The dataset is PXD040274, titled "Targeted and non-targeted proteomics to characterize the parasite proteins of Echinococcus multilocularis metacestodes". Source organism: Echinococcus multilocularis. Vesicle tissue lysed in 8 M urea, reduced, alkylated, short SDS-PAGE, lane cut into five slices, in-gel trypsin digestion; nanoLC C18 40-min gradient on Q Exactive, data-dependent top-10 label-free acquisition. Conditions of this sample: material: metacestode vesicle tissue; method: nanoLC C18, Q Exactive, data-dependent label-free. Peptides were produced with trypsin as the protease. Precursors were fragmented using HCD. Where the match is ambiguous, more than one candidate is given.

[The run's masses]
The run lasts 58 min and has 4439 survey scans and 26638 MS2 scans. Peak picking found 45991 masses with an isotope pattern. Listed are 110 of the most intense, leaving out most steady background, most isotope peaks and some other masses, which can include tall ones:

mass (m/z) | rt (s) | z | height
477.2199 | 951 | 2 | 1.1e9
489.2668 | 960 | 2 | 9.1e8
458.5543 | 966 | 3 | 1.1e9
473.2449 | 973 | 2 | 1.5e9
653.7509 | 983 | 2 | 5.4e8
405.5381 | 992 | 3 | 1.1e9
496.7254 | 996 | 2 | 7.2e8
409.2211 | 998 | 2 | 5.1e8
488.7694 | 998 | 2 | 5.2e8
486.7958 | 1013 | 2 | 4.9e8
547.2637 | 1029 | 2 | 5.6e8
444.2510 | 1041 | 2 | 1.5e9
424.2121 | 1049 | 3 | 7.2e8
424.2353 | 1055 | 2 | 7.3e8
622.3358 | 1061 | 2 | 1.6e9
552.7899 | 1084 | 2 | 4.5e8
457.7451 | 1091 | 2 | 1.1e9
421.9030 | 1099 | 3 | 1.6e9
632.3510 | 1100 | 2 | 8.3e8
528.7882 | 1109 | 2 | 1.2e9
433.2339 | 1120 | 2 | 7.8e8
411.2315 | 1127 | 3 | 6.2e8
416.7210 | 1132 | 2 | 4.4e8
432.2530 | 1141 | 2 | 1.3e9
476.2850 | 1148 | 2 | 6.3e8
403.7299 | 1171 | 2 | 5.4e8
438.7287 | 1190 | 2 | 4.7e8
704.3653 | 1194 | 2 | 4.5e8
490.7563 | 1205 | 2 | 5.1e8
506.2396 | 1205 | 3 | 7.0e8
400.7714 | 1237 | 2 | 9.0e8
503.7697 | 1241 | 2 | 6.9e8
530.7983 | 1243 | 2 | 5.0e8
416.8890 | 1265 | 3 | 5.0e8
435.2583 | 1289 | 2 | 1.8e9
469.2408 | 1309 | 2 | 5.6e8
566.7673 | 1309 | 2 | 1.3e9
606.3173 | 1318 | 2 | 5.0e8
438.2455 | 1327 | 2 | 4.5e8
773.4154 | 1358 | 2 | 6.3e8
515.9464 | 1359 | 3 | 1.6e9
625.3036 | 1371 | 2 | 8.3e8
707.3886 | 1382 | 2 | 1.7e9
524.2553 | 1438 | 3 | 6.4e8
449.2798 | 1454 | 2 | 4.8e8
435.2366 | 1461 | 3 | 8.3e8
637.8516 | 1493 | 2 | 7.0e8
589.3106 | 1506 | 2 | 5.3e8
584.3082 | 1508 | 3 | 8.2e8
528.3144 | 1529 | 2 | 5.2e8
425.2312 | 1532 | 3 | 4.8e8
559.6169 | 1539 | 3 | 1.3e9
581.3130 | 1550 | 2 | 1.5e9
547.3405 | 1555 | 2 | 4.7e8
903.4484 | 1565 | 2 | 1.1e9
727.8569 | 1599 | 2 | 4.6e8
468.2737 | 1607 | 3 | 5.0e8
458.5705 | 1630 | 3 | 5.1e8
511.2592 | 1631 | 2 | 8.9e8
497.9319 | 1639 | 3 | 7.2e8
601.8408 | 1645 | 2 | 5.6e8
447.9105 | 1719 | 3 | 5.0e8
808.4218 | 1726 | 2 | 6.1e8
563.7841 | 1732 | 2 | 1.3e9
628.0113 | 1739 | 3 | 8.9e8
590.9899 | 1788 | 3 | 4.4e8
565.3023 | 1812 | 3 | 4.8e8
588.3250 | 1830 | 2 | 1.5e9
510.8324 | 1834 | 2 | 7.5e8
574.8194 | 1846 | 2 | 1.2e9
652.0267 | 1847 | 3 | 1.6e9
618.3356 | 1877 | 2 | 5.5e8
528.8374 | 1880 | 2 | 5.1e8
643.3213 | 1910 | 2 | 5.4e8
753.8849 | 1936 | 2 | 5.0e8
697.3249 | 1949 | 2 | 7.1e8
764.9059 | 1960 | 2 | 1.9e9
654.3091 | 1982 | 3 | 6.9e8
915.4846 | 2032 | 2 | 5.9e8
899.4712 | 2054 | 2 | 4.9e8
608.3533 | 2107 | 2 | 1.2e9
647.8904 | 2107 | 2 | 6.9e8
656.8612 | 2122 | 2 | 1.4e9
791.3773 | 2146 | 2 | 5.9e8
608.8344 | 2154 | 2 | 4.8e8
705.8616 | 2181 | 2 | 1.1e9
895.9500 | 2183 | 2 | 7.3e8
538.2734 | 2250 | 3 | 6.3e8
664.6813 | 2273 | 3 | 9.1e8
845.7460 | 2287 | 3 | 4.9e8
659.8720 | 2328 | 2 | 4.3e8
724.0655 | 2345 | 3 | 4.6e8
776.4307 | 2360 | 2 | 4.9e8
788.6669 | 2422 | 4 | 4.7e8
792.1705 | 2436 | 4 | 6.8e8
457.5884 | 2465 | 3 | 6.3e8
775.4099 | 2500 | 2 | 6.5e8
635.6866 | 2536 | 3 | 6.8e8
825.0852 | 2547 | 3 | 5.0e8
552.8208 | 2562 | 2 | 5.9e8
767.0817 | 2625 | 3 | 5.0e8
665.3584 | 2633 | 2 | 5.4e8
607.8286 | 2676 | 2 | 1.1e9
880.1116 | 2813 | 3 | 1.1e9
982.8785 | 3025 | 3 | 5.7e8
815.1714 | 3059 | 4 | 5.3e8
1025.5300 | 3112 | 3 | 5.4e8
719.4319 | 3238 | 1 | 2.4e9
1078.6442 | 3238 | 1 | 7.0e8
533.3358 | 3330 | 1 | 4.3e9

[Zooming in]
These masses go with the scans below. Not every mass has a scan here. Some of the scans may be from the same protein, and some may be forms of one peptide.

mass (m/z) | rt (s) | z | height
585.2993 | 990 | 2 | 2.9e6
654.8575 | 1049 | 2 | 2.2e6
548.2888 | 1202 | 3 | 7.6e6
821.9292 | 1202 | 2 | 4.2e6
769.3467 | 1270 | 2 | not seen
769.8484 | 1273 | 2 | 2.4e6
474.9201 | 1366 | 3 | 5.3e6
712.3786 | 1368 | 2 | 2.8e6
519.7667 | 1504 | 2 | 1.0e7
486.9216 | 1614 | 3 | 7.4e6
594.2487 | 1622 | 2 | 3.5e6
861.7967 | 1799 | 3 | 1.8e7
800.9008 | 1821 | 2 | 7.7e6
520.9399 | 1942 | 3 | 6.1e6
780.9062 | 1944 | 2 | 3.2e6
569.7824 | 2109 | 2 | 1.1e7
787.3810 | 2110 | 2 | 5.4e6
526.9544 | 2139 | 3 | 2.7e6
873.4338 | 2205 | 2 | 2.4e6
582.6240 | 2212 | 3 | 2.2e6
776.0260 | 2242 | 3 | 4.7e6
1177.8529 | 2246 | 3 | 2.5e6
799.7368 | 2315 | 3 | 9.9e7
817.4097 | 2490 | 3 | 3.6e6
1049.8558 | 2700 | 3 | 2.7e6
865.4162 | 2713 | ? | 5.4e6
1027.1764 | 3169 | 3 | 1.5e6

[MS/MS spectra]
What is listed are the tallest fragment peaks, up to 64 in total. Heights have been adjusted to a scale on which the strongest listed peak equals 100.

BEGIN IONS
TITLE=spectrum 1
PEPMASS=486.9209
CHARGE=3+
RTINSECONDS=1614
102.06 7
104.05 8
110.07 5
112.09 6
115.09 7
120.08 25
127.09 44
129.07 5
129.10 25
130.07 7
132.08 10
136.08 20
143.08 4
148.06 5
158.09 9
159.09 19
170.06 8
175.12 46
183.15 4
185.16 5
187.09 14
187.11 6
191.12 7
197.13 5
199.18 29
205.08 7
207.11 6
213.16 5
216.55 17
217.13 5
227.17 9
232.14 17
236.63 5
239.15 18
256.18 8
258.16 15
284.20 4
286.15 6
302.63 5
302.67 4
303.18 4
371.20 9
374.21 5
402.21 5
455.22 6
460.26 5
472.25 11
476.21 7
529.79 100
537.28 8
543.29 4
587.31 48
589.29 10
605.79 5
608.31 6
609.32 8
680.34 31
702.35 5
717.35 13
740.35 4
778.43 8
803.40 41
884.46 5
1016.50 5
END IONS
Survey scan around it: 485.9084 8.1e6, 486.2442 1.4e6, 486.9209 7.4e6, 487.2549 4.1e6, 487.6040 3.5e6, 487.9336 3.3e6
ID: VWDVRPYAPAER (prob. 99%)
Protein: U5 small nuclear ribonucleoprotein 40 kDa protein (EmuJ_000472000, A0A068XZ51)
Ions assigned: 102.06 Imm-E, 112.09 Imm-R-NH3, 136.08 Imm-Y, 158.09 y1-NH3, 159.09 Imm-W, 175.12 y1, 236.63 y4++, 256.18 internal VR, 258.16 a2, 286.15 b2, 371.20 internal DVR, 402.21 y7++, 455.22 y4-NH3, 472.25 y4, 529.79 y9++, 543.29 y5, 587.31 y10++, 680.34 y11++, 803.40 y7
Probably co-isolated: AGAGSATLSMAYAGAR [z=3] - 129.07 b2, 303.18 y3, 374.21 y4, 537.28 y5, 608.31 y6

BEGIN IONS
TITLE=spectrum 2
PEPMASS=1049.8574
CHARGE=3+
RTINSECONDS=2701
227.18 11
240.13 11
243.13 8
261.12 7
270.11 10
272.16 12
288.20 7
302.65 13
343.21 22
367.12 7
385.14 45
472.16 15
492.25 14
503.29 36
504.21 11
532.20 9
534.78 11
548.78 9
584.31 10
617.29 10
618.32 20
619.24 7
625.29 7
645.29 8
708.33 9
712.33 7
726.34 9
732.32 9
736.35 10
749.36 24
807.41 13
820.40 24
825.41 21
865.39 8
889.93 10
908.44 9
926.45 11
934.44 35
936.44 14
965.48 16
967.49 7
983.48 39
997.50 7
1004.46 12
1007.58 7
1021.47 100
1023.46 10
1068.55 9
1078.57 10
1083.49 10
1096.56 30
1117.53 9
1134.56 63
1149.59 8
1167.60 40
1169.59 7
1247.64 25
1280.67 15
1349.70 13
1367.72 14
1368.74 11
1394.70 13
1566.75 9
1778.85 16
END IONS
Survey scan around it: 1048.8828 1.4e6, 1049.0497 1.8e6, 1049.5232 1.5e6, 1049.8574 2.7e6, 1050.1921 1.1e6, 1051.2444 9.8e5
ID: LTGHTDTVTGLALSPDGDFLLSNAMDNTLR as its M+2 isotope (prob. 99%)
Protein: U5 small nuclear ribonucleoprotein 40 kDa protein (EmuJ_000472000, A0A068XZ51)
Ions assigned: 227.18 internal LL, 270.11 internal PDG, 272.16 b3, 288.20 y2, 385.14 internal PDGD, 492.25 b10++, 503.29 y4, 532.20 internal PDGDF, 548.78 b11++, 584.31 b12++, 618.32 y5, 625.29 b6, 645.29 internal PDGDFL, 708.33 b7-H2O, 726.34 b7, 749.36 y6, 807.41 b8-H2O, 820.40 y7, 825.41 b8, 889.93 y16++, 908.44 b9-H2O, 926.45 b9, 934.44 y8, 965.48 b10-H2O, 983.48 b10, 997.50 b20-H2O++, 1004.46 y9-NH3, 1021.47 y9, 1078.57 b11-H2O, 1096.56 b11, 1117.53 y10-NH3, 1134.56 y10, 1149.59 b12-H2O, 1167.60 b12, 1247.64 y11, 1280.67 b13, 1349.70 b14-H2O, 1367.72 b14, 1394.70 y12, 1566.75 y14, 1778.85 y16

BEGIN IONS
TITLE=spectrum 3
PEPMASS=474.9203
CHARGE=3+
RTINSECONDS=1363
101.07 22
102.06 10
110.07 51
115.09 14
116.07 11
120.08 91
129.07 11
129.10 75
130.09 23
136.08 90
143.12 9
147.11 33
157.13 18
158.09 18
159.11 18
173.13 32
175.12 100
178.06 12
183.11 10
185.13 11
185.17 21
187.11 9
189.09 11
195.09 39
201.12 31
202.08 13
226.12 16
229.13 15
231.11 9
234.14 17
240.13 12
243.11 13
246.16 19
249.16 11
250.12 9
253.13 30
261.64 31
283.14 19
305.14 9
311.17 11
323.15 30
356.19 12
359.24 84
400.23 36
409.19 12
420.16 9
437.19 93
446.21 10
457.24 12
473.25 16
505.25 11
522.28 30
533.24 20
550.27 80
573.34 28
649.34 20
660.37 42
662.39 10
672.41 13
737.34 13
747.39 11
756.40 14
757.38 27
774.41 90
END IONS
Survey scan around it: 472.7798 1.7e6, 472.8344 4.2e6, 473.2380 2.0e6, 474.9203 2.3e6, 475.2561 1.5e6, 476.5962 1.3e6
ID: GHQNIVNSVDIAR (prob. 99%)
Protein: U5 small nuclear ribonucleoprotein 40 kDa protein (EmuJ_000472000, A0A068XZ51)
Ions assigned: 101.07 Imm-Q, 110.07 Imm-H, 157.13 internal IA-CO, 158.09 y1-NH3, 159.11 internal SV-CO, 175.12 y1, 185.13 internal IA, 187.11 internal SV, 195.09 b2, 202.08 internal NS, 229.13 y2-NH3, 243.11 internal QN, 246.16 y2, 305.14 b3-H2O, 323.15 b3, 356.19 internal QNI, 359.24 y3, 409.19 a4, 420.16 b4-NH3, 437.19 b4, 457.24 y4-NH3, 522.28 a5, 533.24 b5-NH3, 550.27 b5, 573.34 y5, 649.34 b6, 660.37 y6, 756.40 y7-H2O, 757.38 y7-NH3, 774.41 y7

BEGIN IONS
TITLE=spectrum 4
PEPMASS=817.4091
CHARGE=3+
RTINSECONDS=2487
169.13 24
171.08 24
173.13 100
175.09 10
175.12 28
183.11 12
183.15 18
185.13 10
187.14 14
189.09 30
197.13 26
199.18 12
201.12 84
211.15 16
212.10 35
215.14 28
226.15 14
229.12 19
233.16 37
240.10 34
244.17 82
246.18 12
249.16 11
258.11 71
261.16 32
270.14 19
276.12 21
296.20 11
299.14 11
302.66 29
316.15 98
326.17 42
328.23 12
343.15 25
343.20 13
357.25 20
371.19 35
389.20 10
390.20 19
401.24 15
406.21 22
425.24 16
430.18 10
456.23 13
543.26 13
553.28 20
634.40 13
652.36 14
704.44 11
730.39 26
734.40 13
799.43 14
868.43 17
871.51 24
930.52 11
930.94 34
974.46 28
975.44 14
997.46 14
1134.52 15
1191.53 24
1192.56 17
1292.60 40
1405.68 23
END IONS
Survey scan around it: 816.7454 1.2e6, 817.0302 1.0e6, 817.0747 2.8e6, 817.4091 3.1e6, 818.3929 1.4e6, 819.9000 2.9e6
ID: TSSLLSPNMLLTGHESEVFC[Carbamidomethyl]VK as its M+1 isotope (prob. 99%)
Protein: U5 small nuclear ribonucleoprotein 40 kDa protein (EmuJ_000472000, A0A068XZ51)
Ions assigned: 171.08 b2-H2O, 189.09 b2, 246.18 y2, 258.11 b3-H2O, 276.12 b3, 299.14 internal SPN, 316.15 internal SEV, 328.23 internal LLT, 343.15 internal PNM, 371.19 b4-H2O, 389.20 b4, 401.24 internal SSLL, 406.21 y3, 430.18 internal SPNM, 456.23 internal PNML, 553.28 y4, 652.36 y5, 868.43 y7, 930.94 y16++, 974.46 y17++, 997.46 y8, 1134.52 y9, 1191.53 y10, 1292.60 y11, 1405.68 y12

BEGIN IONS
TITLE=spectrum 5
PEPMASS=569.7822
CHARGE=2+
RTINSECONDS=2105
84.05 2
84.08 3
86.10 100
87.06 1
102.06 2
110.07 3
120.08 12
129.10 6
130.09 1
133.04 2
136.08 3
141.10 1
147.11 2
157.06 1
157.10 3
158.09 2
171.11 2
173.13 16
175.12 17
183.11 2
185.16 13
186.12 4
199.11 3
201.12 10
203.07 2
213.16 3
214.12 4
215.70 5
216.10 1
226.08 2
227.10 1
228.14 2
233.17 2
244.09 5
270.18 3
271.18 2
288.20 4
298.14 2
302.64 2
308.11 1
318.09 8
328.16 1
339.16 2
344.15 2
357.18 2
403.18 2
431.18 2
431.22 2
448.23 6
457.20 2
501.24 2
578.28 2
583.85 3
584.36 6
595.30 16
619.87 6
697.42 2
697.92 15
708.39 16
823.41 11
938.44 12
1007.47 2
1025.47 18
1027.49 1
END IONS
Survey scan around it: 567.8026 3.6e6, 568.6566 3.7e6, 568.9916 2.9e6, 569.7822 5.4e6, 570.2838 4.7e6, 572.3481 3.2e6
ID: ISDDLFC[Carbamidomethyl]LR (prob. 99%)
Protein: acid phosphatase (EmuJ_000985000, U6I3P1)
Ions assigned: 86.10 Imm-L/I, 120.08 Imm-F, 133.04 Imm-C(cam), 158.09 y1-NH3, 173.13 a2, 175.12 y1, 183.11 b2-H2O, 201.12 b2, 203.07 internal SD, 271.18 y2-NH3, 288.20 y2, 298.14 b3-H2O, 308.11 internal FC[Carbamidomethyl], 318.09 internal SDD, 344.15 internal DDL, 448.23 y3, 578.28 y4-NH3, 595.30 y4, 708.39 y5, 823.41 y6, 938.44 y7, 1007.47 y8-H2O, 1025.47 y8

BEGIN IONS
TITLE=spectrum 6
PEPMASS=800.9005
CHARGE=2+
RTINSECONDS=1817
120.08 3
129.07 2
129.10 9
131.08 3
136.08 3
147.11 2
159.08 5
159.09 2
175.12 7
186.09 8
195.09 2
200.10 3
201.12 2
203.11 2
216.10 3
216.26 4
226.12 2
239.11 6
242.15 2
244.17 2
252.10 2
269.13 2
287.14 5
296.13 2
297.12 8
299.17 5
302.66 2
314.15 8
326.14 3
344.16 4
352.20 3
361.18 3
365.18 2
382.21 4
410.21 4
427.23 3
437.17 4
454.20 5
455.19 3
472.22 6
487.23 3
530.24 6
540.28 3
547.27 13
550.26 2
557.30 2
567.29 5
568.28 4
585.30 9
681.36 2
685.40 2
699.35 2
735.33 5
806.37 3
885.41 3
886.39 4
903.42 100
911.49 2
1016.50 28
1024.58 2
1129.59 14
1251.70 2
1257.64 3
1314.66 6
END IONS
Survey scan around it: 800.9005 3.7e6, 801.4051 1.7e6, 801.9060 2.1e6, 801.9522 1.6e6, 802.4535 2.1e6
ID: SAQGQIIPAGMPGSMR (prob. 99%)
Protein: U5 small nuclear ribonucleoprotein 40 kDa protein (EmuJ_000472000, A0A068XZ51)
Ions assigned: 129.07 internal AG, 131.08 a2, 159.08 b2, 175.12 y1, 186.09 internal QG, 200.10 internal AQ, 226.12 internal PAG, 242.15 internal QI, 269.13 b3-H2O, 287.14 b3, 299.17 internal GQI, 314.15 internal QGQ, 326.14 b4-H2O, 344.16 b4, 427.23 internal QGQI, 454.20 b5-H2O, 455.19 b5-NH3, 472.22 b5, 530.24 y5-NH3, 547.27 y5, 557.30 a6, 567.29 b6-H2O, 568.28 b6-NH3, 585.30 b6, 681.36 b7-NH3, 735.33 y7, 806.37 y8, 885.41 y9-H2O, 886.39 y9-NH3, 903.42 y9, 1016.50 y10, 1129.59 y11, 1257.64 y12, 1314.66 y13

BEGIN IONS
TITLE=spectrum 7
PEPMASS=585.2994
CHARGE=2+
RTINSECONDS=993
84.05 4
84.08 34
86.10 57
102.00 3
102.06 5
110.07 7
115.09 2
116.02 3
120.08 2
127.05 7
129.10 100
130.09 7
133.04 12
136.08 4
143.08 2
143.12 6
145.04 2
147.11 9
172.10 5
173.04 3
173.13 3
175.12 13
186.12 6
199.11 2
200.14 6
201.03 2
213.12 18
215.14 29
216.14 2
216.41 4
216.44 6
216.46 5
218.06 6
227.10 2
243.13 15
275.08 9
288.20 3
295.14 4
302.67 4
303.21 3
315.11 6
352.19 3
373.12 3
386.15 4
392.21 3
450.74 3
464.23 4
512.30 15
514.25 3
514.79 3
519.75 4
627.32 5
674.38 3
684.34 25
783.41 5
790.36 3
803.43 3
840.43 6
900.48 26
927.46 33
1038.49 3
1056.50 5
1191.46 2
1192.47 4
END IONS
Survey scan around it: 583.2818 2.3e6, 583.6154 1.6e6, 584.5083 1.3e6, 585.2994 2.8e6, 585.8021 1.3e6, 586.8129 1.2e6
ID: IESGVGDSHLR (prob. 99%)
Protein: Tetraspanin (EmuJ_001021500, B6VFH6)
Ions assigned: 84.05 Imm-E-H2O, 86.10 Imm-L/I, 102.06 Imm-E, 110.07 Imm-H, 175.12 y1, 215.14 a2, 243.13 b2, 288.20 y2, 392.21 y7++, 464.23 y9++, 512.30 y4, 519.75 y10-H2O++, 627.32 y5, 684.34 y6, 783.41 y7, 840.43 y8, 927.46 y9, 1038.49 y10-H2O, 1056.50 y10

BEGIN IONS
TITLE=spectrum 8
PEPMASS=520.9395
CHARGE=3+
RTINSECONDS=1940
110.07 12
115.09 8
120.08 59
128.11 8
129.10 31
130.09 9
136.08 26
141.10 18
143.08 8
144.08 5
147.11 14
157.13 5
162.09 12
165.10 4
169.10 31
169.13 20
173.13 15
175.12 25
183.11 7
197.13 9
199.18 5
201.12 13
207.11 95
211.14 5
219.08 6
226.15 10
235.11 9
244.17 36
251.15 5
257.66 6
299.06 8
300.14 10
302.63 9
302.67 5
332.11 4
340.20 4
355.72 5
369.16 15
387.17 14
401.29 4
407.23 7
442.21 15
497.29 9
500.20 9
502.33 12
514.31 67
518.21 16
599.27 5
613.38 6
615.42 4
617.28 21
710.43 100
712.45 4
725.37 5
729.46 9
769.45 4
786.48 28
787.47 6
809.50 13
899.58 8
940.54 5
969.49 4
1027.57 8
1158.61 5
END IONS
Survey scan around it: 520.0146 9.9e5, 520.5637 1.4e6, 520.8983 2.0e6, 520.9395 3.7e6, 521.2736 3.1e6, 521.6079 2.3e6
ID: SFPAMSMVPVPNKR (prob. 99%)
Protein: U5 small nuclear ribonucleoprotein 40 kDa protein (EmuJ_000472000, A0A068XZ51)
Ions assigned: 120.08 Imm-F, 141.10 internal PA-CO, 169.10 internal PA, 169.13 internal VP-CO, 175.12 y1, 197.13 internal VP, 207.11 a2, 219.08 internal MS, 235.11 b2, 257.66 y4++, 300.14 internal PAM, 340.20 internal PNK, 355.72 y6++, 387.17 internal PAMS, 497.29 y4-NH3, 514.31 y4, 518.21 internal PAMSM, 613.38 y5, 617.28 internal PAMSMV, 710.43 y6, 809.50 y7, 940.54 y8, 1027.57 y9, 1158.61 y10

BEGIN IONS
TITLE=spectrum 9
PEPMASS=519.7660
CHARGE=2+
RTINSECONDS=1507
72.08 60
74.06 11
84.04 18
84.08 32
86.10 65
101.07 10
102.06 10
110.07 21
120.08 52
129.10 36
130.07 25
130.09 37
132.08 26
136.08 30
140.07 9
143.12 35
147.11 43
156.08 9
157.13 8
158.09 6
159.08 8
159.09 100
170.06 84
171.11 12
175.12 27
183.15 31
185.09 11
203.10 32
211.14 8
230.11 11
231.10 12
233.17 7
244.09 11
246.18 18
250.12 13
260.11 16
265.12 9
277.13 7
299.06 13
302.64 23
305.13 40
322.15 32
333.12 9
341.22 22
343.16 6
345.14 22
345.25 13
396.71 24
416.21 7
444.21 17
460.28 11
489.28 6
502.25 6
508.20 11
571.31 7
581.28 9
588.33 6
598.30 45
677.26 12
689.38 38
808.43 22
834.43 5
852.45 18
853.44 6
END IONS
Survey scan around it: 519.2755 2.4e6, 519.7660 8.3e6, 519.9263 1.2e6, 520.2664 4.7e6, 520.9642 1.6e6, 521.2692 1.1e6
ID: WYTQDVVK (prob. 99%)
Protein: acid phosphatase (EmuJ_000985000, U6I3P1)
Ions assigned: 72.08 Imm-V, 74.06 Imm-T, 84.04 Imm-Q-NH3, 84.08 Imm-K-NH3, 101.07 Imm-Q, 129.10 y1-H2O, 130.09 y1-NH3, 136.08 Imm-Y, 147.11 y1, 159.09 Imm-W, 246.18 y2, 322.15 a2, 343.16 internal QDV, 345.14 internal TQD, 345.25 y3, 444.21 internal TQDV, 460.28 y4, 508.20 internal YTQD, 571.31 y5-NH3, 588.33 y5, 677.26 b5-NH3, 689.38 y6, 834.43 y7-H2O, 852.45 y7

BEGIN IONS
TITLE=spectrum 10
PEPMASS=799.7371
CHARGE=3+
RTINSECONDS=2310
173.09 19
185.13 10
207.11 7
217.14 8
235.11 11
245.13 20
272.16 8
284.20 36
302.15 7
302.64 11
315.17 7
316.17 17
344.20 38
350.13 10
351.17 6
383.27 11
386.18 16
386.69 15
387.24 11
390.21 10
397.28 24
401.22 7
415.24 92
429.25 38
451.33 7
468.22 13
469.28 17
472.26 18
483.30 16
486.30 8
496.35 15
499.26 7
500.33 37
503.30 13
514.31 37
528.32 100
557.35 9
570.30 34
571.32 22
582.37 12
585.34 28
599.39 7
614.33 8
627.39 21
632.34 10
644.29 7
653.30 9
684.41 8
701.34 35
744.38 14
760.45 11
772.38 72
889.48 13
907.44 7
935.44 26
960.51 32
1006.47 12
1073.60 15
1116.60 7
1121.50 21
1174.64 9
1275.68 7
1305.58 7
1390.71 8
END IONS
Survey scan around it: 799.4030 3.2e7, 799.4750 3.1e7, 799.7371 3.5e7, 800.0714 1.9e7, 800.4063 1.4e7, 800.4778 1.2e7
ID: RGGDIAMAYADTTLAEKELGWK as its M+1 isotope (prob. 90%)
Protein: UDP-glucose 4-epimerase (EmuJ_000984800, A0A068YIL7)
Ions assigned: 316.17 y2-NH3, 350.13 internal YAD, 351.17 b7++, 386.18 b4, 386.69 b8++, 390.21 y3, 468.22 b9++, 499.26 b5, 503.30 y4, 570.30 b6, 614.33 y5-H2O, 632.34 y5, 653.30 b13-H2O++, 701.34 b7, 744.38 a8, 760.45 y6, 772.38 b8, 889.48 y7, 935.44 b9, 960.51 y8, 1006.47 b10, 1073.60 y9, 1121.50 b11, 1174.64 y10, 1275.68 y11, 1305.58 b13-H2O, 1390.71 y12

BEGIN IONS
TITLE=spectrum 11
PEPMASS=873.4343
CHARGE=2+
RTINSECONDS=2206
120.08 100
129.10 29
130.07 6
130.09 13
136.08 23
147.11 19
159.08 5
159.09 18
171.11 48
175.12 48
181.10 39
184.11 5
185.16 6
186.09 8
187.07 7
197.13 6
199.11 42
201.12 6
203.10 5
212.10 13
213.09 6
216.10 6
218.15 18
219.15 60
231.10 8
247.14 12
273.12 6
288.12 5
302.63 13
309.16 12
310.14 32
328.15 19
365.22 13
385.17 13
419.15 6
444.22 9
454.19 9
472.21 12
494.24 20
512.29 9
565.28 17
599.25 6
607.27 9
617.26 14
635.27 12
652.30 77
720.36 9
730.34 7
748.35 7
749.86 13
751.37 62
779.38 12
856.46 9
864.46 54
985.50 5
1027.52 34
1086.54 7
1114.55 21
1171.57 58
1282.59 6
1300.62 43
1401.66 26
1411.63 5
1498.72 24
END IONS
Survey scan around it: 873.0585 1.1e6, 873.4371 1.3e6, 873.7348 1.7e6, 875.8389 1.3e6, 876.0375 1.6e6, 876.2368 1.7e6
ID: FVPTEGSYLVSAGFDR as its M+1 isotope (prob. 99%)
Protein: U5 small nuclear ribonucleoprotein 40 kDa protein (EmuJ_000472000, A0A068XZ51)
Ions assigned: 120.08 Imm-F, 136.08 Imm-Y, 159.08 internal SA, 171.11 internal PT-CO, 175.12 y1, 181.10 internal PT-H2O, 187.07 internal EG, 197.13 internal VP, 199.11 internal PT, 203.10 internal TE-CO, 213.09 internal TE-H2O, 216.10 internal SAG, 219.15 a2, 231.10 internal TE, 247.14 b2, 273.12 y2-NH3, 288.12 internal TEG, 310.14 internal PTE-H2O, 328.15 internal PTE, 385.17 internal PTEG, 494.24 y4, 565.28 y5, 635.27 y6-NH3, 652.30 y6, 749.86 y14++, 751.37 y7, 864.46 y8, 1027.52 y9, 1114.55 y10, 1171.57 y11, 1300.62 y12, 1401.66 y13, 1498.72 y14

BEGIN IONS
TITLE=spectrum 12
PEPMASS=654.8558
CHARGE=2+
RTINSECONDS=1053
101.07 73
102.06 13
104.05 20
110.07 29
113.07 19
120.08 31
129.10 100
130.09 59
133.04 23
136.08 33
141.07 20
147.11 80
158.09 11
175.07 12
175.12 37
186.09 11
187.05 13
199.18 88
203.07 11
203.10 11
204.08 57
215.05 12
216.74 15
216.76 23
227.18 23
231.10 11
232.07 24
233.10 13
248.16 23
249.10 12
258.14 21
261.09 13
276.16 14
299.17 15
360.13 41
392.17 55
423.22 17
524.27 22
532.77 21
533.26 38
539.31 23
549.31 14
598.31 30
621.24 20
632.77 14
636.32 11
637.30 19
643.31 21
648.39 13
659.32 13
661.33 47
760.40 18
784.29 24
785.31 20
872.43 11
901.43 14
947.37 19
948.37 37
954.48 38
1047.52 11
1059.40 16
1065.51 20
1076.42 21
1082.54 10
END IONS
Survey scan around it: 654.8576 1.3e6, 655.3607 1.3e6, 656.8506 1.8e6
ID: ILQGHVHTFEK (prob. 99%)
Protein: U5 small nuclear ribonucleoprotein 40 kDa protein (EmuJ_000472000, A0A068XZ51)
Ions assigned: 101.07 Imm-Q, 102.06 Imm-E, 110.07 Imm-H, 120.08 Imm-F, 129.10 y1-H2O, 130.09 y1-NH3, 147.11 y1, 199.18 a2, 227.18 b2, 258.14 y2-H2O, 276.16 y2, 299.17 internal LQG, 423.22 y3, 524.27 y4, 532.77 y9-H2O++, 533.26 y9-NH3++, 549.31 b5, 598.31 y10++, 643.31 y5-H2O, 648.39 b6, 661.33 y5, 760.40 y6, 954.48 y8, 1065.51 y9-NH3, 1082.54 y9
Probably co-isolated: C[Carbamidomethyl]AQYYNDGC[Carbamidomethyl]R [z=2] - 175.12 y1, 232.07 b2, 360.13 b3, 392.17 y3, 621.24 y5, 947.37 y7

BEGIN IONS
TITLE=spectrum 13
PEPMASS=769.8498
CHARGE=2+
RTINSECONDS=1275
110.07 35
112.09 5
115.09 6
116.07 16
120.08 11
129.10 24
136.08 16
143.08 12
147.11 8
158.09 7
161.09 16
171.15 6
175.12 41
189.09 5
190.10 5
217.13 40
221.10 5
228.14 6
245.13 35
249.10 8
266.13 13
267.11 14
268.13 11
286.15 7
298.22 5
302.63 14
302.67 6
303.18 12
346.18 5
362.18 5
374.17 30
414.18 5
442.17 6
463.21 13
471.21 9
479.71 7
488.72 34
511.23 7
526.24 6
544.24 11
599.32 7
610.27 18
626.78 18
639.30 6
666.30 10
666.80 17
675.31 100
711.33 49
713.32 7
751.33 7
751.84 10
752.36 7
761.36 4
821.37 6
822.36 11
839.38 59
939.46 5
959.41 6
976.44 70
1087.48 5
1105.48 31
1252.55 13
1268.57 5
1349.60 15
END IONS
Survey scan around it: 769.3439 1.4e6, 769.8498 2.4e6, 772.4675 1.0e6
ID: STPFEHQTFC[Carbamidomethyl]QR as its M+1 isotope (prob. 99%)
Protein: Mitogen-activated protein kinase (EmuJ_000891000, A0A068YGB8)
Ions assigned: 110.07 Imm-H, 112.09 Imm-R-NH3, 120.08 Imm-F, 158.09 y1-NH3, 161.09 a2, 175.12 y1, 189.09 b2, 217.13 internal PF-CO, 245.13 internal PF, 249.10 internal EH-H2O, 266.13 internal HQ, 267.11 internal EH, 268.13 b3-H2O, 286.15 y2-NH3, 303.18 y2, 346.18 internal TPF, 374.17 internal PFE, 414.18 internal FEH, 463.21 y3, 479.71 y7-H2O++, 488.72 y7++, 544.24 b5-H2O, 610.27 y4, 626.78 y9++, 666.30 y10-H2O++, 666.80 y10-NH3++, 675.31 y10++, 711.33 y5, 821.37 y6-H2O, 822.36 y6-NH3, 839.38 y6, 959.41 y7-NH3, 976.44 y7, 1087.48 y8-H2O, 1105.48 y8, 1252.55 y9, 1349.60 y10

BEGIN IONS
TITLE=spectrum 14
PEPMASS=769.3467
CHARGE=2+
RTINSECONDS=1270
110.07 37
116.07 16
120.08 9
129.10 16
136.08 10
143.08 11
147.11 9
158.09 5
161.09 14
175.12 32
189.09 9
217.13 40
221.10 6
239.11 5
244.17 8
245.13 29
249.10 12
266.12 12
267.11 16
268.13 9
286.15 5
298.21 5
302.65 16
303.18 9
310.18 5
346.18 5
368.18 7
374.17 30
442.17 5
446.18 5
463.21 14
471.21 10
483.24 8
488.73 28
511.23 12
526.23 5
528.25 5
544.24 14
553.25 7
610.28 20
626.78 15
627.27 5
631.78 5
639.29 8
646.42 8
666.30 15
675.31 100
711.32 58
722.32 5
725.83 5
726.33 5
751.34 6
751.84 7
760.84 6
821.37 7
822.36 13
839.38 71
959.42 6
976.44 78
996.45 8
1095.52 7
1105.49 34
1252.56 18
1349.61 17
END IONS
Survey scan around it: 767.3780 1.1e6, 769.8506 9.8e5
ID: STPFEHQTFC[Carbamidomethyl]QR (prob. 99%)
Protein: Mitogen-activated protein kinase (EmuJ_000891000, A0A068YGB8)
Ions assigned: 110.07 Imm-H, 120.08 Imm-F, 158.09 y1-NH3, 161.09 a2, 175.12 y1, 189.09 b2, 217.13 internal PF-CO, 239.11 internal EH-CO, 245.13 internal PF, 249.10 internal EH-H2O, 266.12 internal HQ, 267.11 internal EH, 268.13 b3-H2O, 286.15 y2-NH3, 303.18 y2, 346.18 internal TPF, 374.17 internal PFE, 446.18 y3-NH3, 463.21 y3, 488.73 y7++, 511.23 internal PFEH, 544.24 b5-H2O, 553.25 y8++, 610.28 y4, 626.78 y9++, 639.29 internal PFEHQ, 666.30 y10-H2O++, 675.31 y10++, 711.32 y5, 725.83 y11++, 726.33 y11++ isotope, 760.84 prec-NH3++, 821.37 y6-H2O, 822.36 y6-NH3, 839.38 y6, 959.42 y7-NH3, 976.44 y7, 1105.49 y8, 1252.56 y9, 1349.61 y10

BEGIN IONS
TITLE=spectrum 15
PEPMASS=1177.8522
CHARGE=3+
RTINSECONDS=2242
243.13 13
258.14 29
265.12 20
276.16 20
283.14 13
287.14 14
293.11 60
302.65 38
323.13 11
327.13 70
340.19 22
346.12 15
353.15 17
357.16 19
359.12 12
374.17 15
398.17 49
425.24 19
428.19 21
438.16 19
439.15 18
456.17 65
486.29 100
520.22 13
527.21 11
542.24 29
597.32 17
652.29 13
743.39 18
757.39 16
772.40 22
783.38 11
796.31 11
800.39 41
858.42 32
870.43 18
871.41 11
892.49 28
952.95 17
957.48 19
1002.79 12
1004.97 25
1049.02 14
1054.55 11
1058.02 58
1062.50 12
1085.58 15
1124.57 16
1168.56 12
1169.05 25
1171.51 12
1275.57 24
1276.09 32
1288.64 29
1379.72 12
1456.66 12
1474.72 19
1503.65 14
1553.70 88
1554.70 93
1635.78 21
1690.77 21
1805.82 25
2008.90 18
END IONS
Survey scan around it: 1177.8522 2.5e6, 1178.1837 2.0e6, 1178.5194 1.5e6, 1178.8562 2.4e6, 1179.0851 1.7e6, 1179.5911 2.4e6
ID: SFYEPNDEPVC[Carbamidomethyl]ANPFEYEEEKVDEQPIEK (prob. 90%)
Protein: Mitogen-activated protein kinase (EmuJ_000891000, A0A068YGB8)
Ions assigned: 258.14 y2-H2O, 276.16 y2, 327.13 internal PND, 340.19 internal PIE, 346.12 internal C[Carbamidomethyl]AN, 357.16 internal PVC[Carbamidomethyl], 359.12 internal NDE, 374.17 internal PFE, 398.17 b3, 456.17 internal EPND, 486.29 y4, 527.21 b4, 542.24 internal PVC[Carbamidomethyl]AN, 597.32 y5-NH3, 652.29 internal PNDEPV, 743.39 y6, 858.42 y7, 957.48 y8, 1004.97 y16++, 1085.58 y9, 1275.57 y21++, 1635.78 y13, 2008.90 y16

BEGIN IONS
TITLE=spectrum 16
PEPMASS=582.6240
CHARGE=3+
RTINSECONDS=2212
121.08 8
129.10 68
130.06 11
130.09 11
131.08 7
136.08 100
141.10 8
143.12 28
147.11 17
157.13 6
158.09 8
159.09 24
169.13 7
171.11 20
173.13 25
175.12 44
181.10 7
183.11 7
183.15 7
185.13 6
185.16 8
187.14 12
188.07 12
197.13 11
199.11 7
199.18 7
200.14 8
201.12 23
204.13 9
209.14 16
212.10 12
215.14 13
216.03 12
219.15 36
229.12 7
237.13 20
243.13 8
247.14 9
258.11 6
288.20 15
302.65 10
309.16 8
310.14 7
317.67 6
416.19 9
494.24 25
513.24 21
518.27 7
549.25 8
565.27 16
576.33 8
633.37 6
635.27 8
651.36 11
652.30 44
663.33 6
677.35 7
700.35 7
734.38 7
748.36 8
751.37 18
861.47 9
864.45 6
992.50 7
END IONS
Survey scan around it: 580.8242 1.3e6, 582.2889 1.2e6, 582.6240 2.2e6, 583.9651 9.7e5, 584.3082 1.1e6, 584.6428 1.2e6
ID: FVPTEGSYLVSAGFDR as its M+1 isotope (prob. 90%)
Protein: U5 small nuclear ribonucleoprotein 40 kDa protein (EmuJ_000472000, A0A068XZ51)
Ions assigned: 136.08 Imm-Y, 158.09 y1-NH3, 175.12 y1, 219.15 a2, 247.14 b2, 494.24 y4, 565.27 y5, 635.27 y6-NH3, 652.30 y6, 751.37 y7

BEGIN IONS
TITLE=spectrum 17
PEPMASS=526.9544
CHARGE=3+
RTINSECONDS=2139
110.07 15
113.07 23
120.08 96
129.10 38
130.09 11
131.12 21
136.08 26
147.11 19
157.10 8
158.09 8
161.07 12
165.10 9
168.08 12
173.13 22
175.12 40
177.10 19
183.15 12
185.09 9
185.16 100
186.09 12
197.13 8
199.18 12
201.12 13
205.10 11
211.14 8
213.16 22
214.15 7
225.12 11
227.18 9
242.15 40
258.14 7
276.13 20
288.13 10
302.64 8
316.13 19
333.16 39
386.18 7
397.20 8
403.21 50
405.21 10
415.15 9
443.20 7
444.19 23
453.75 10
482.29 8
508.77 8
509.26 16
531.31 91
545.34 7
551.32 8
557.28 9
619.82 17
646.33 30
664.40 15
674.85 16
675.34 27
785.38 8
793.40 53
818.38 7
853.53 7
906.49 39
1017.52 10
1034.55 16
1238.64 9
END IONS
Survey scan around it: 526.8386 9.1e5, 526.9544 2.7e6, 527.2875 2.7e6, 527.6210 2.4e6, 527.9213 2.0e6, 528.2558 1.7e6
ID: VLQGFQLFDKPMR (prob. 99%)
Protein: U2 small nuclear ribonucleoprotein B (EmuJ_001138200, A0A068YK16)
Ions assigned: 120.08 Imm-F, 158.09 y1-NH3, 175.12 y1, 177.10 internal GF-CO, 185.16 a2, 186.09 internal QG, 205.10 internal GF, 213.16 b2, 214.15 internal LQ-CO, 242.15 internal LQ, 276.13 internal FQ, 333.16 internal QGF, 386.18 y3-NH3, 397.20 y6++, 403.21 y3, 453.75 y7++, 508.77 y8-H2O++, 509.26 y8-NH3++, 531.31 y4, 619.82 y10++, 646.33 y5, 674.85 y11-H2O++, 675.34 y11-NH3++, 793.40 y6, 906.49 y7, 1017.52 y8-NH3, 1034.55 y8, 1238.64 y10

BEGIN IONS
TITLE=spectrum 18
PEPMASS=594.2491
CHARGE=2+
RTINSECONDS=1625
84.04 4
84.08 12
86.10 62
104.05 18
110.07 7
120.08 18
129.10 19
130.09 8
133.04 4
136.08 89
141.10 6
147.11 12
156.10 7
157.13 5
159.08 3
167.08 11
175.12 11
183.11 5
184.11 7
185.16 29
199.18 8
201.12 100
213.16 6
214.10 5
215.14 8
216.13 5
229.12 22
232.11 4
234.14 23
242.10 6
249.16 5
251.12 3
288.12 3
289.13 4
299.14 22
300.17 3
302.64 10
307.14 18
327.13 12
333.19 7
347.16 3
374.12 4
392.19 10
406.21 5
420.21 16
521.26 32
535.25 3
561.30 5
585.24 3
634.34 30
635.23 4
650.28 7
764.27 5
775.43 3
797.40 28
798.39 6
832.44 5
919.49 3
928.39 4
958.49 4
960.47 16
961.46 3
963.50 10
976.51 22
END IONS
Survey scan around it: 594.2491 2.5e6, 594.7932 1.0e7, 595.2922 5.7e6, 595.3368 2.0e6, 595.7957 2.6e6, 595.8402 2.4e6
ID: QMMFDEVC[Carbamidomethyl]K (prob. 90%)
Protein: Mitogen-activated protein kinase (EmuJ_000891000, A0A068YGB8)
Ions assigned: 84.04 Imm-E-H2O, 84.08 Imm-K-NH3, 104.05 Imm-M, 120.08 Imm-F, 129.10 y1-H2O, 130.09 y1-NH3, 133.04 Imm-C(cam), 147.11 y1, 232.11 a2, 242.10 b2-H2O, 289.13 y2-H2O, 307.14 y2, 374.12 b3-NH3, 406.21 y3, 535.25 y4, 585.24 prec-H2O++, 635.23 b5-H2O, 650.28 y5, 764.27 b6-H2O, 928.39 y7
Probably co-isolated: VIGSGTILDSAR [z=2] - 175.12 y1, 213.16 b2, 333.19 y3, 561.30 y5, 775.43 y7, 919.49 y9, 976.51 y10

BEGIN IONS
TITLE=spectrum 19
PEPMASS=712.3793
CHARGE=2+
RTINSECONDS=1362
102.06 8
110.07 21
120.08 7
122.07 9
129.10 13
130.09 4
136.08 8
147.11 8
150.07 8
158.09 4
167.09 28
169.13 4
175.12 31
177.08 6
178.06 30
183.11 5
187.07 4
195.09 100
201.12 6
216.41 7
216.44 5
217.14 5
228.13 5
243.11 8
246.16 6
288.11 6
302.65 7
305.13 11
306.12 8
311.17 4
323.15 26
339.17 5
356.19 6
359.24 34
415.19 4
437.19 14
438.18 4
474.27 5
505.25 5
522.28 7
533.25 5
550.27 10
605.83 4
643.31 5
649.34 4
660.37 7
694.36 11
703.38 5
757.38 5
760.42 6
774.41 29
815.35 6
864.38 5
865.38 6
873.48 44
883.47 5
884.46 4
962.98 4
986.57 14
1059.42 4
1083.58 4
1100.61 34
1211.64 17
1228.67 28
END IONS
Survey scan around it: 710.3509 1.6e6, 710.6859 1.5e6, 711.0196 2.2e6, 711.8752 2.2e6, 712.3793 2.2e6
ID: GHQNIVNSVDIAR as its M+1 isotope (prob. 99%)
Protein: U5 small nuclear ribonucleoprotein 40 kDa protein (EmuJ_000472000, A0A068XZ51)
Ions assigned: 110.07 Imm-H, 158.09 y1-NH3, 167.09 a2, 175.12 y1, 177.08 b2-H2O, 195.09 b2, 228.13 internal NI, 243.11 internal QN, 246.16 y2, 305.13 b3-H2O, 306.12 b3-NH3, 323.15 b3, 356.19 internal QNI, 359.24 y3, 437.19 b4, 474.27 y4, 522.28 a5, 533.25 b5-NH3, 550.27 b5, 605.83 y11-H2O++, 649.34 b6, 660.37 y6, 757.38 y7-NH3, 774.41 y7, 873.48 y8, 986.57 y9, 1083.58 y10-NH3, 1100.61 y10, 1211.64 y11-NH3, 1228.67 y11

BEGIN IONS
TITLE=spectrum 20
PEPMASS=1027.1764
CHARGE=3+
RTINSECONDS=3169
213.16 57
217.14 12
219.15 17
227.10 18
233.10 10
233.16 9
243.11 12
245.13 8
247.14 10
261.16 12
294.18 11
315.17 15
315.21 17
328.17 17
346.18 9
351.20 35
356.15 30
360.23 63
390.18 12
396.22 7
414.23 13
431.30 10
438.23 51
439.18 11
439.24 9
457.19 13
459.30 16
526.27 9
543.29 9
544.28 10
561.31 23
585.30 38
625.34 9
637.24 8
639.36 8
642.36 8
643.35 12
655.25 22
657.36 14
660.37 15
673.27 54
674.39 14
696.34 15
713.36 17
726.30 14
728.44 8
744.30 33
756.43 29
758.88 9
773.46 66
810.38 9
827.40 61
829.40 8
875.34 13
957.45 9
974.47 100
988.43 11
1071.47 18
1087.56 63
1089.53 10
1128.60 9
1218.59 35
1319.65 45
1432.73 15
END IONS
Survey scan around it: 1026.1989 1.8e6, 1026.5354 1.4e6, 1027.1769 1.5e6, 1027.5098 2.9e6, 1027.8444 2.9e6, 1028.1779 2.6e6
ID: VLFVSNLPEETTDAMLTMLFNQFSGFK (prob. 99%)
Protein: U2 small nuclear ribonucleoprotein B (EmuJ_001138200, A0A068YK16)
Ions assigned: 213.16 b2, 217.14 internal ML-CO, 219.15 internal FV-CO, 227.10 internal PE, 233.10 internal TM, 233.16 internal LF-CO, 243.11 internal NQ, 245.13 internal ML, 247.14 internal FV, 261.16 internal LF, 294.18 y2, 315.17 internal SNL, 351.20 y3, 356.15 internal PEE, 360.23 b3, 390.18 internal FNQ, 414.23 internal VSNL, 431.30 a4, 438.23 y4, 457.19 internal PEET, 459.30 b4, 544.28 y9++, 585.30 y5, 642.36 b6-H2O, 643.35 b6-NH3, 660.37 b6, 673.27 internal PEETTD, 696.34 y6-NH3, 713.36 y6, 756.43 b7-NH3, 773.46 b7, 810.38 y7-NH3, 827.40 y7, 957.45 y8-NH3, 974.47 y8, 1087.56 y9, 1128.60 b10, 1218.59 y10, 1319.65 y11, 1432.73 y12

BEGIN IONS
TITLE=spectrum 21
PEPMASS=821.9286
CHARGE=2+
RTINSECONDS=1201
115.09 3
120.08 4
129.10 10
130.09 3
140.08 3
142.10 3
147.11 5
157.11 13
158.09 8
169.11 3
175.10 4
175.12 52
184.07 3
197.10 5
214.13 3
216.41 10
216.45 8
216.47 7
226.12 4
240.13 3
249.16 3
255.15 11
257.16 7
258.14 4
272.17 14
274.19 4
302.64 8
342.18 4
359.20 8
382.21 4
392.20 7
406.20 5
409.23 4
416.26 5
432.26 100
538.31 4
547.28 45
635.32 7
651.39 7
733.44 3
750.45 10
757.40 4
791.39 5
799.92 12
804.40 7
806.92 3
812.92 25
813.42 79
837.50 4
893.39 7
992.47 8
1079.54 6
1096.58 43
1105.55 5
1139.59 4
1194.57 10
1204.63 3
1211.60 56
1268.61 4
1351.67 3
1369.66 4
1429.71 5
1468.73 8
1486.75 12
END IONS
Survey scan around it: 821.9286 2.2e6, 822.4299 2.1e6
ID: RGPQVIVSGSDDGTVR (prob. 99%)
Protein: U5 small nuclear ribonucleoprotein 40 kDa protein (EmuJ_000472000, A0A068XZ51)
Ions assigned: 157.11 y1-H2O, 158.09 y1-NH3, 175.12 y1, 197.10 b2-NH3, 214.13 b2, 226.12 internal PQ, 240.13 internal GTV-H2O, 257.16 y2-NH3, 258.14 internal GTV, 274.19 y2, 382.21 internal GPQV, 432.26 y4, 538.31 b5, 547.28 y5, 651.39 b6, 733.44 b7-NH3, 812.92 prec-H2O++, 813.42 prec-NH3++, 837.50 b8, 893.39 y9, 992.47 y10, 1079.54 b11-NH3, 1096.58 b11, 1105.55 y11, 1194.57 b12-NH3, 1211.60 b12, 1351.67 b14-H2O, 1369.66 b14, 1468.73 b15, 1486.75 y15

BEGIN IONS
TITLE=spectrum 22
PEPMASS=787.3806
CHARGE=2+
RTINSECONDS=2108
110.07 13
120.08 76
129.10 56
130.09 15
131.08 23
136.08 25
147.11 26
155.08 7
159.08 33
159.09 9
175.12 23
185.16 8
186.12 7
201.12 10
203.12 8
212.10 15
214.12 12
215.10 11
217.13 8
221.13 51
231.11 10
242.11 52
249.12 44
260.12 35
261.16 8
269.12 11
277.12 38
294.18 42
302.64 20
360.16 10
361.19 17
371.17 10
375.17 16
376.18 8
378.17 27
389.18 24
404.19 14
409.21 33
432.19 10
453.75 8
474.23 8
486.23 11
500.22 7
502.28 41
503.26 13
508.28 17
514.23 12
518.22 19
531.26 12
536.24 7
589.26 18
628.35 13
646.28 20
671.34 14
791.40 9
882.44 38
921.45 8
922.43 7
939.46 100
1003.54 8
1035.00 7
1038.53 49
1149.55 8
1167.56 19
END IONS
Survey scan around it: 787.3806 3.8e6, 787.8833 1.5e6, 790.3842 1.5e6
ID: SATFEVGPNYVDFK (prob. 99%)
Protein: Mitogen-activated protein kinase (EmuJ_000891000, A0A068YGB8)
Ions assigned: 120.08 Imm-F, 129.10 y1-H2O, 130.09 y1-NH3, 131.08 a2, 136.08 Imm-Y, 147.11 y1, 155.08 internal GP, 159.08 b2, 212.10 internal PN, 215.10 internal VD, 221.13 internal TF-CO, 231.11 internal TF-H2O, 242.11 b3-H2O, 249.12 internal TF, 260.12 b3, 269.12 internal GPN, 277.12 internal FE, 294.18 y2, 360.16 internal TFE-H2O, 375.17 internal PNY, 376.18 internal FEV, 378.17 internal TFE, 389.18 b4-H2O, 409.21 y3, 432.19 internal GPNY, 474.23 internal PNYV, 508.28 y4, 518.22 b5-H2O, 536.24 b5, 589.26 internal PNYVD, 671.34 y5, 882.44 y7, 921.45 y8-H2O, 922.43 y8-NH3, 939.46 y8, 1038.53 y9, 1149.55 y10-H2O, 1167.56 y10

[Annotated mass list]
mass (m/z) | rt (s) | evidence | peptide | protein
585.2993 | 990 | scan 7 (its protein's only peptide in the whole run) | IESGVGDSHLR | Tetraspanin (B6VFH6) (rests on one peptide)
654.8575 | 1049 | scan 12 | ILQGHVHTFEK | U5 small nuclear ribonucleoprotein 40 kDa protein (A0A068XZ51)
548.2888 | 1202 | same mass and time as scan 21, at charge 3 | RGPQVIVSGSDDGTVR | U5 small nuclear ribonucleoprotein 40 kDa protein (A0A068XZ51)
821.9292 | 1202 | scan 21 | RGPQVIVSGSDDGTVR | U5 small nuclear ribonucleoprotein 40 kDa protein (A0A068XZ51)
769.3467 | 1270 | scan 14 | STPFEHQTFC[Carbamidomethyl]QR | Mitogen-activated protein kinase (A0A068YGB8)
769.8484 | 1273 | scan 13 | STPFEHQTFC[Carbamidomethyl]QR as its M+1 isotope | Mitogen-activated protein kinase (A0A068YGB8)
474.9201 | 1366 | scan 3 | GHQNIVNSVDIAR | U5 small nuclear ribonucleoprotein 40 kDa protein (A0A068XZ51)
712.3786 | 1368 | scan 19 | GHQNIVNSVDIAR as its M+1 isotope | U5 small nuclear ribonucleoprotein 40 kDa protein (A0A068XZ51)
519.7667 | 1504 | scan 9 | WYTQDVVK | acid phosphatase (U6I3P1)
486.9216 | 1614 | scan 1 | VWDVRPYAPAER | U5 small nuclear ribonucleoprotein 40 kDa protein (A0A068XZ51)
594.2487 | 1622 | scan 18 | QMMFDEVC[Carbamidomethyl]K | Mitogen-activated protein kinase (A0A068YGB8)
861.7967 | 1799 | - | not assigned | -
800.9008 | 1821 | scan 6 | SAQGQIIPAGMPGSMR | U5 small nuclear ribonucleoprotein 40 kDa protein (A0A068XZ51)
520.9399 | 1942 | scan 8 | SFPAMSMVPVPNKR | U5 small nuclear ribonucleoprotein 40 kDa protein (A0A068XZ51)
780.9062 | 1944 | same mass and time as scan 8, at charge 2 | SFPAMSMVPVPNKR | U5 small nuclear ribonucleoprotein 40 kDa protein (A0A068XZ51)
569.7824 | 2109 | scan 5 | ISDDLFC[Carbamidomethyl]LR | acid phosphatase (U6I3P1)
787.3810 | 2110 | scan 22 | SATFEVGPNYVDFK | Mitogen-activated protein kinase (A0A068YGB8)
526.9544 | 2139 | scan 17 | VLQGFQLFDKPMR | U2 small nuclear ribonucleoprotein B (A0A068YK16)
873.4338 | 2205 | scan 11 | FVPTEGSYLVSAGFDR as its M+1 isotope | U5 small nuclear ribonucleoprotein 40 kDa protein (A0A068XZ51)
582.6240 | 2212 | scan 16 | FVPTEGSYLVSAGFDR as its M+1 isotope | U5 small nuclear ribonucleoprotein 40 kDa protein (A0A068XZ51)
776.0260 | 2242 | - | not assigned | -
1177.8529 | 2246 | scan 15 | SFYEPNDEPVC[Carbamidomethyl]ANPFEYEEEKVDEQPIEK | Mitogen-activated protein kinase (A0A068YGB8)
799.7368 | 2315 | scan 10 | RGGDIAMAYADTTLAEKELGWK as its M+1 isotope | UDP-glucose 4-epimerase (A0A068YIL7)
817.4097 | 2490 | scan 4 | TSSLLSPNMLLTGHESEVFC[Carbamidomethyl]VK as its M+1 isotope | U5 small nuclear ribonucleoprotein 40 kDa protein (A0A068XZ51)
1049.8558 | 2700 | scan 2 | LTGHTDTVTGLALSPDGDFLLSNAMDNTLR as its M+2 isotope | U5 small nuclear ribonucleoprotein 40 kDa protein (A0A068XZ51)
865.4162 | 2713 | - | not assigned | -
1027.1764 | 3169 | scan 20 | VLFVSNLPEETTDAMLTMLFNQFSGFK | U2 small nuclear ribonucleoprotein B (A0A068YK16)

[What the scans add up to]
- Scans 1, 2, 3, 4, 6, 8, 11, 12, 16, 19 and 21: 9 peptides of U5 small nuclear ribonucleoprotein 40 kDa protein (EmuJ_000472000, A0A068XZ51). These scans cover residues 8-21, 38-53, 55-92, 153-181, 235-276 and 280-290 of its 362 residues.
- Scans 5 and 9: 2 peptides of acid phosphatase (EmuJ_000985000, U6I3P1). These scans cover residues 6-14 and 23-30 of its 255 residues.
- Scans 13, 14, 15, 18 and 22: 4 peptides of Mitogen-activated protein kinase (EmuJ_000891000, A0A068YGB8). These scans cover residues 11-24, 51-62, 311-339 and 342-350 of its 366 residues.
- Scans 17 and 20: 2 peptides of U2 small nuclear ribonucleoprotein B (EmuJ_001138200, A0A068YK16). These scans cover residues 68-80 and 155-181 of its 226 residues.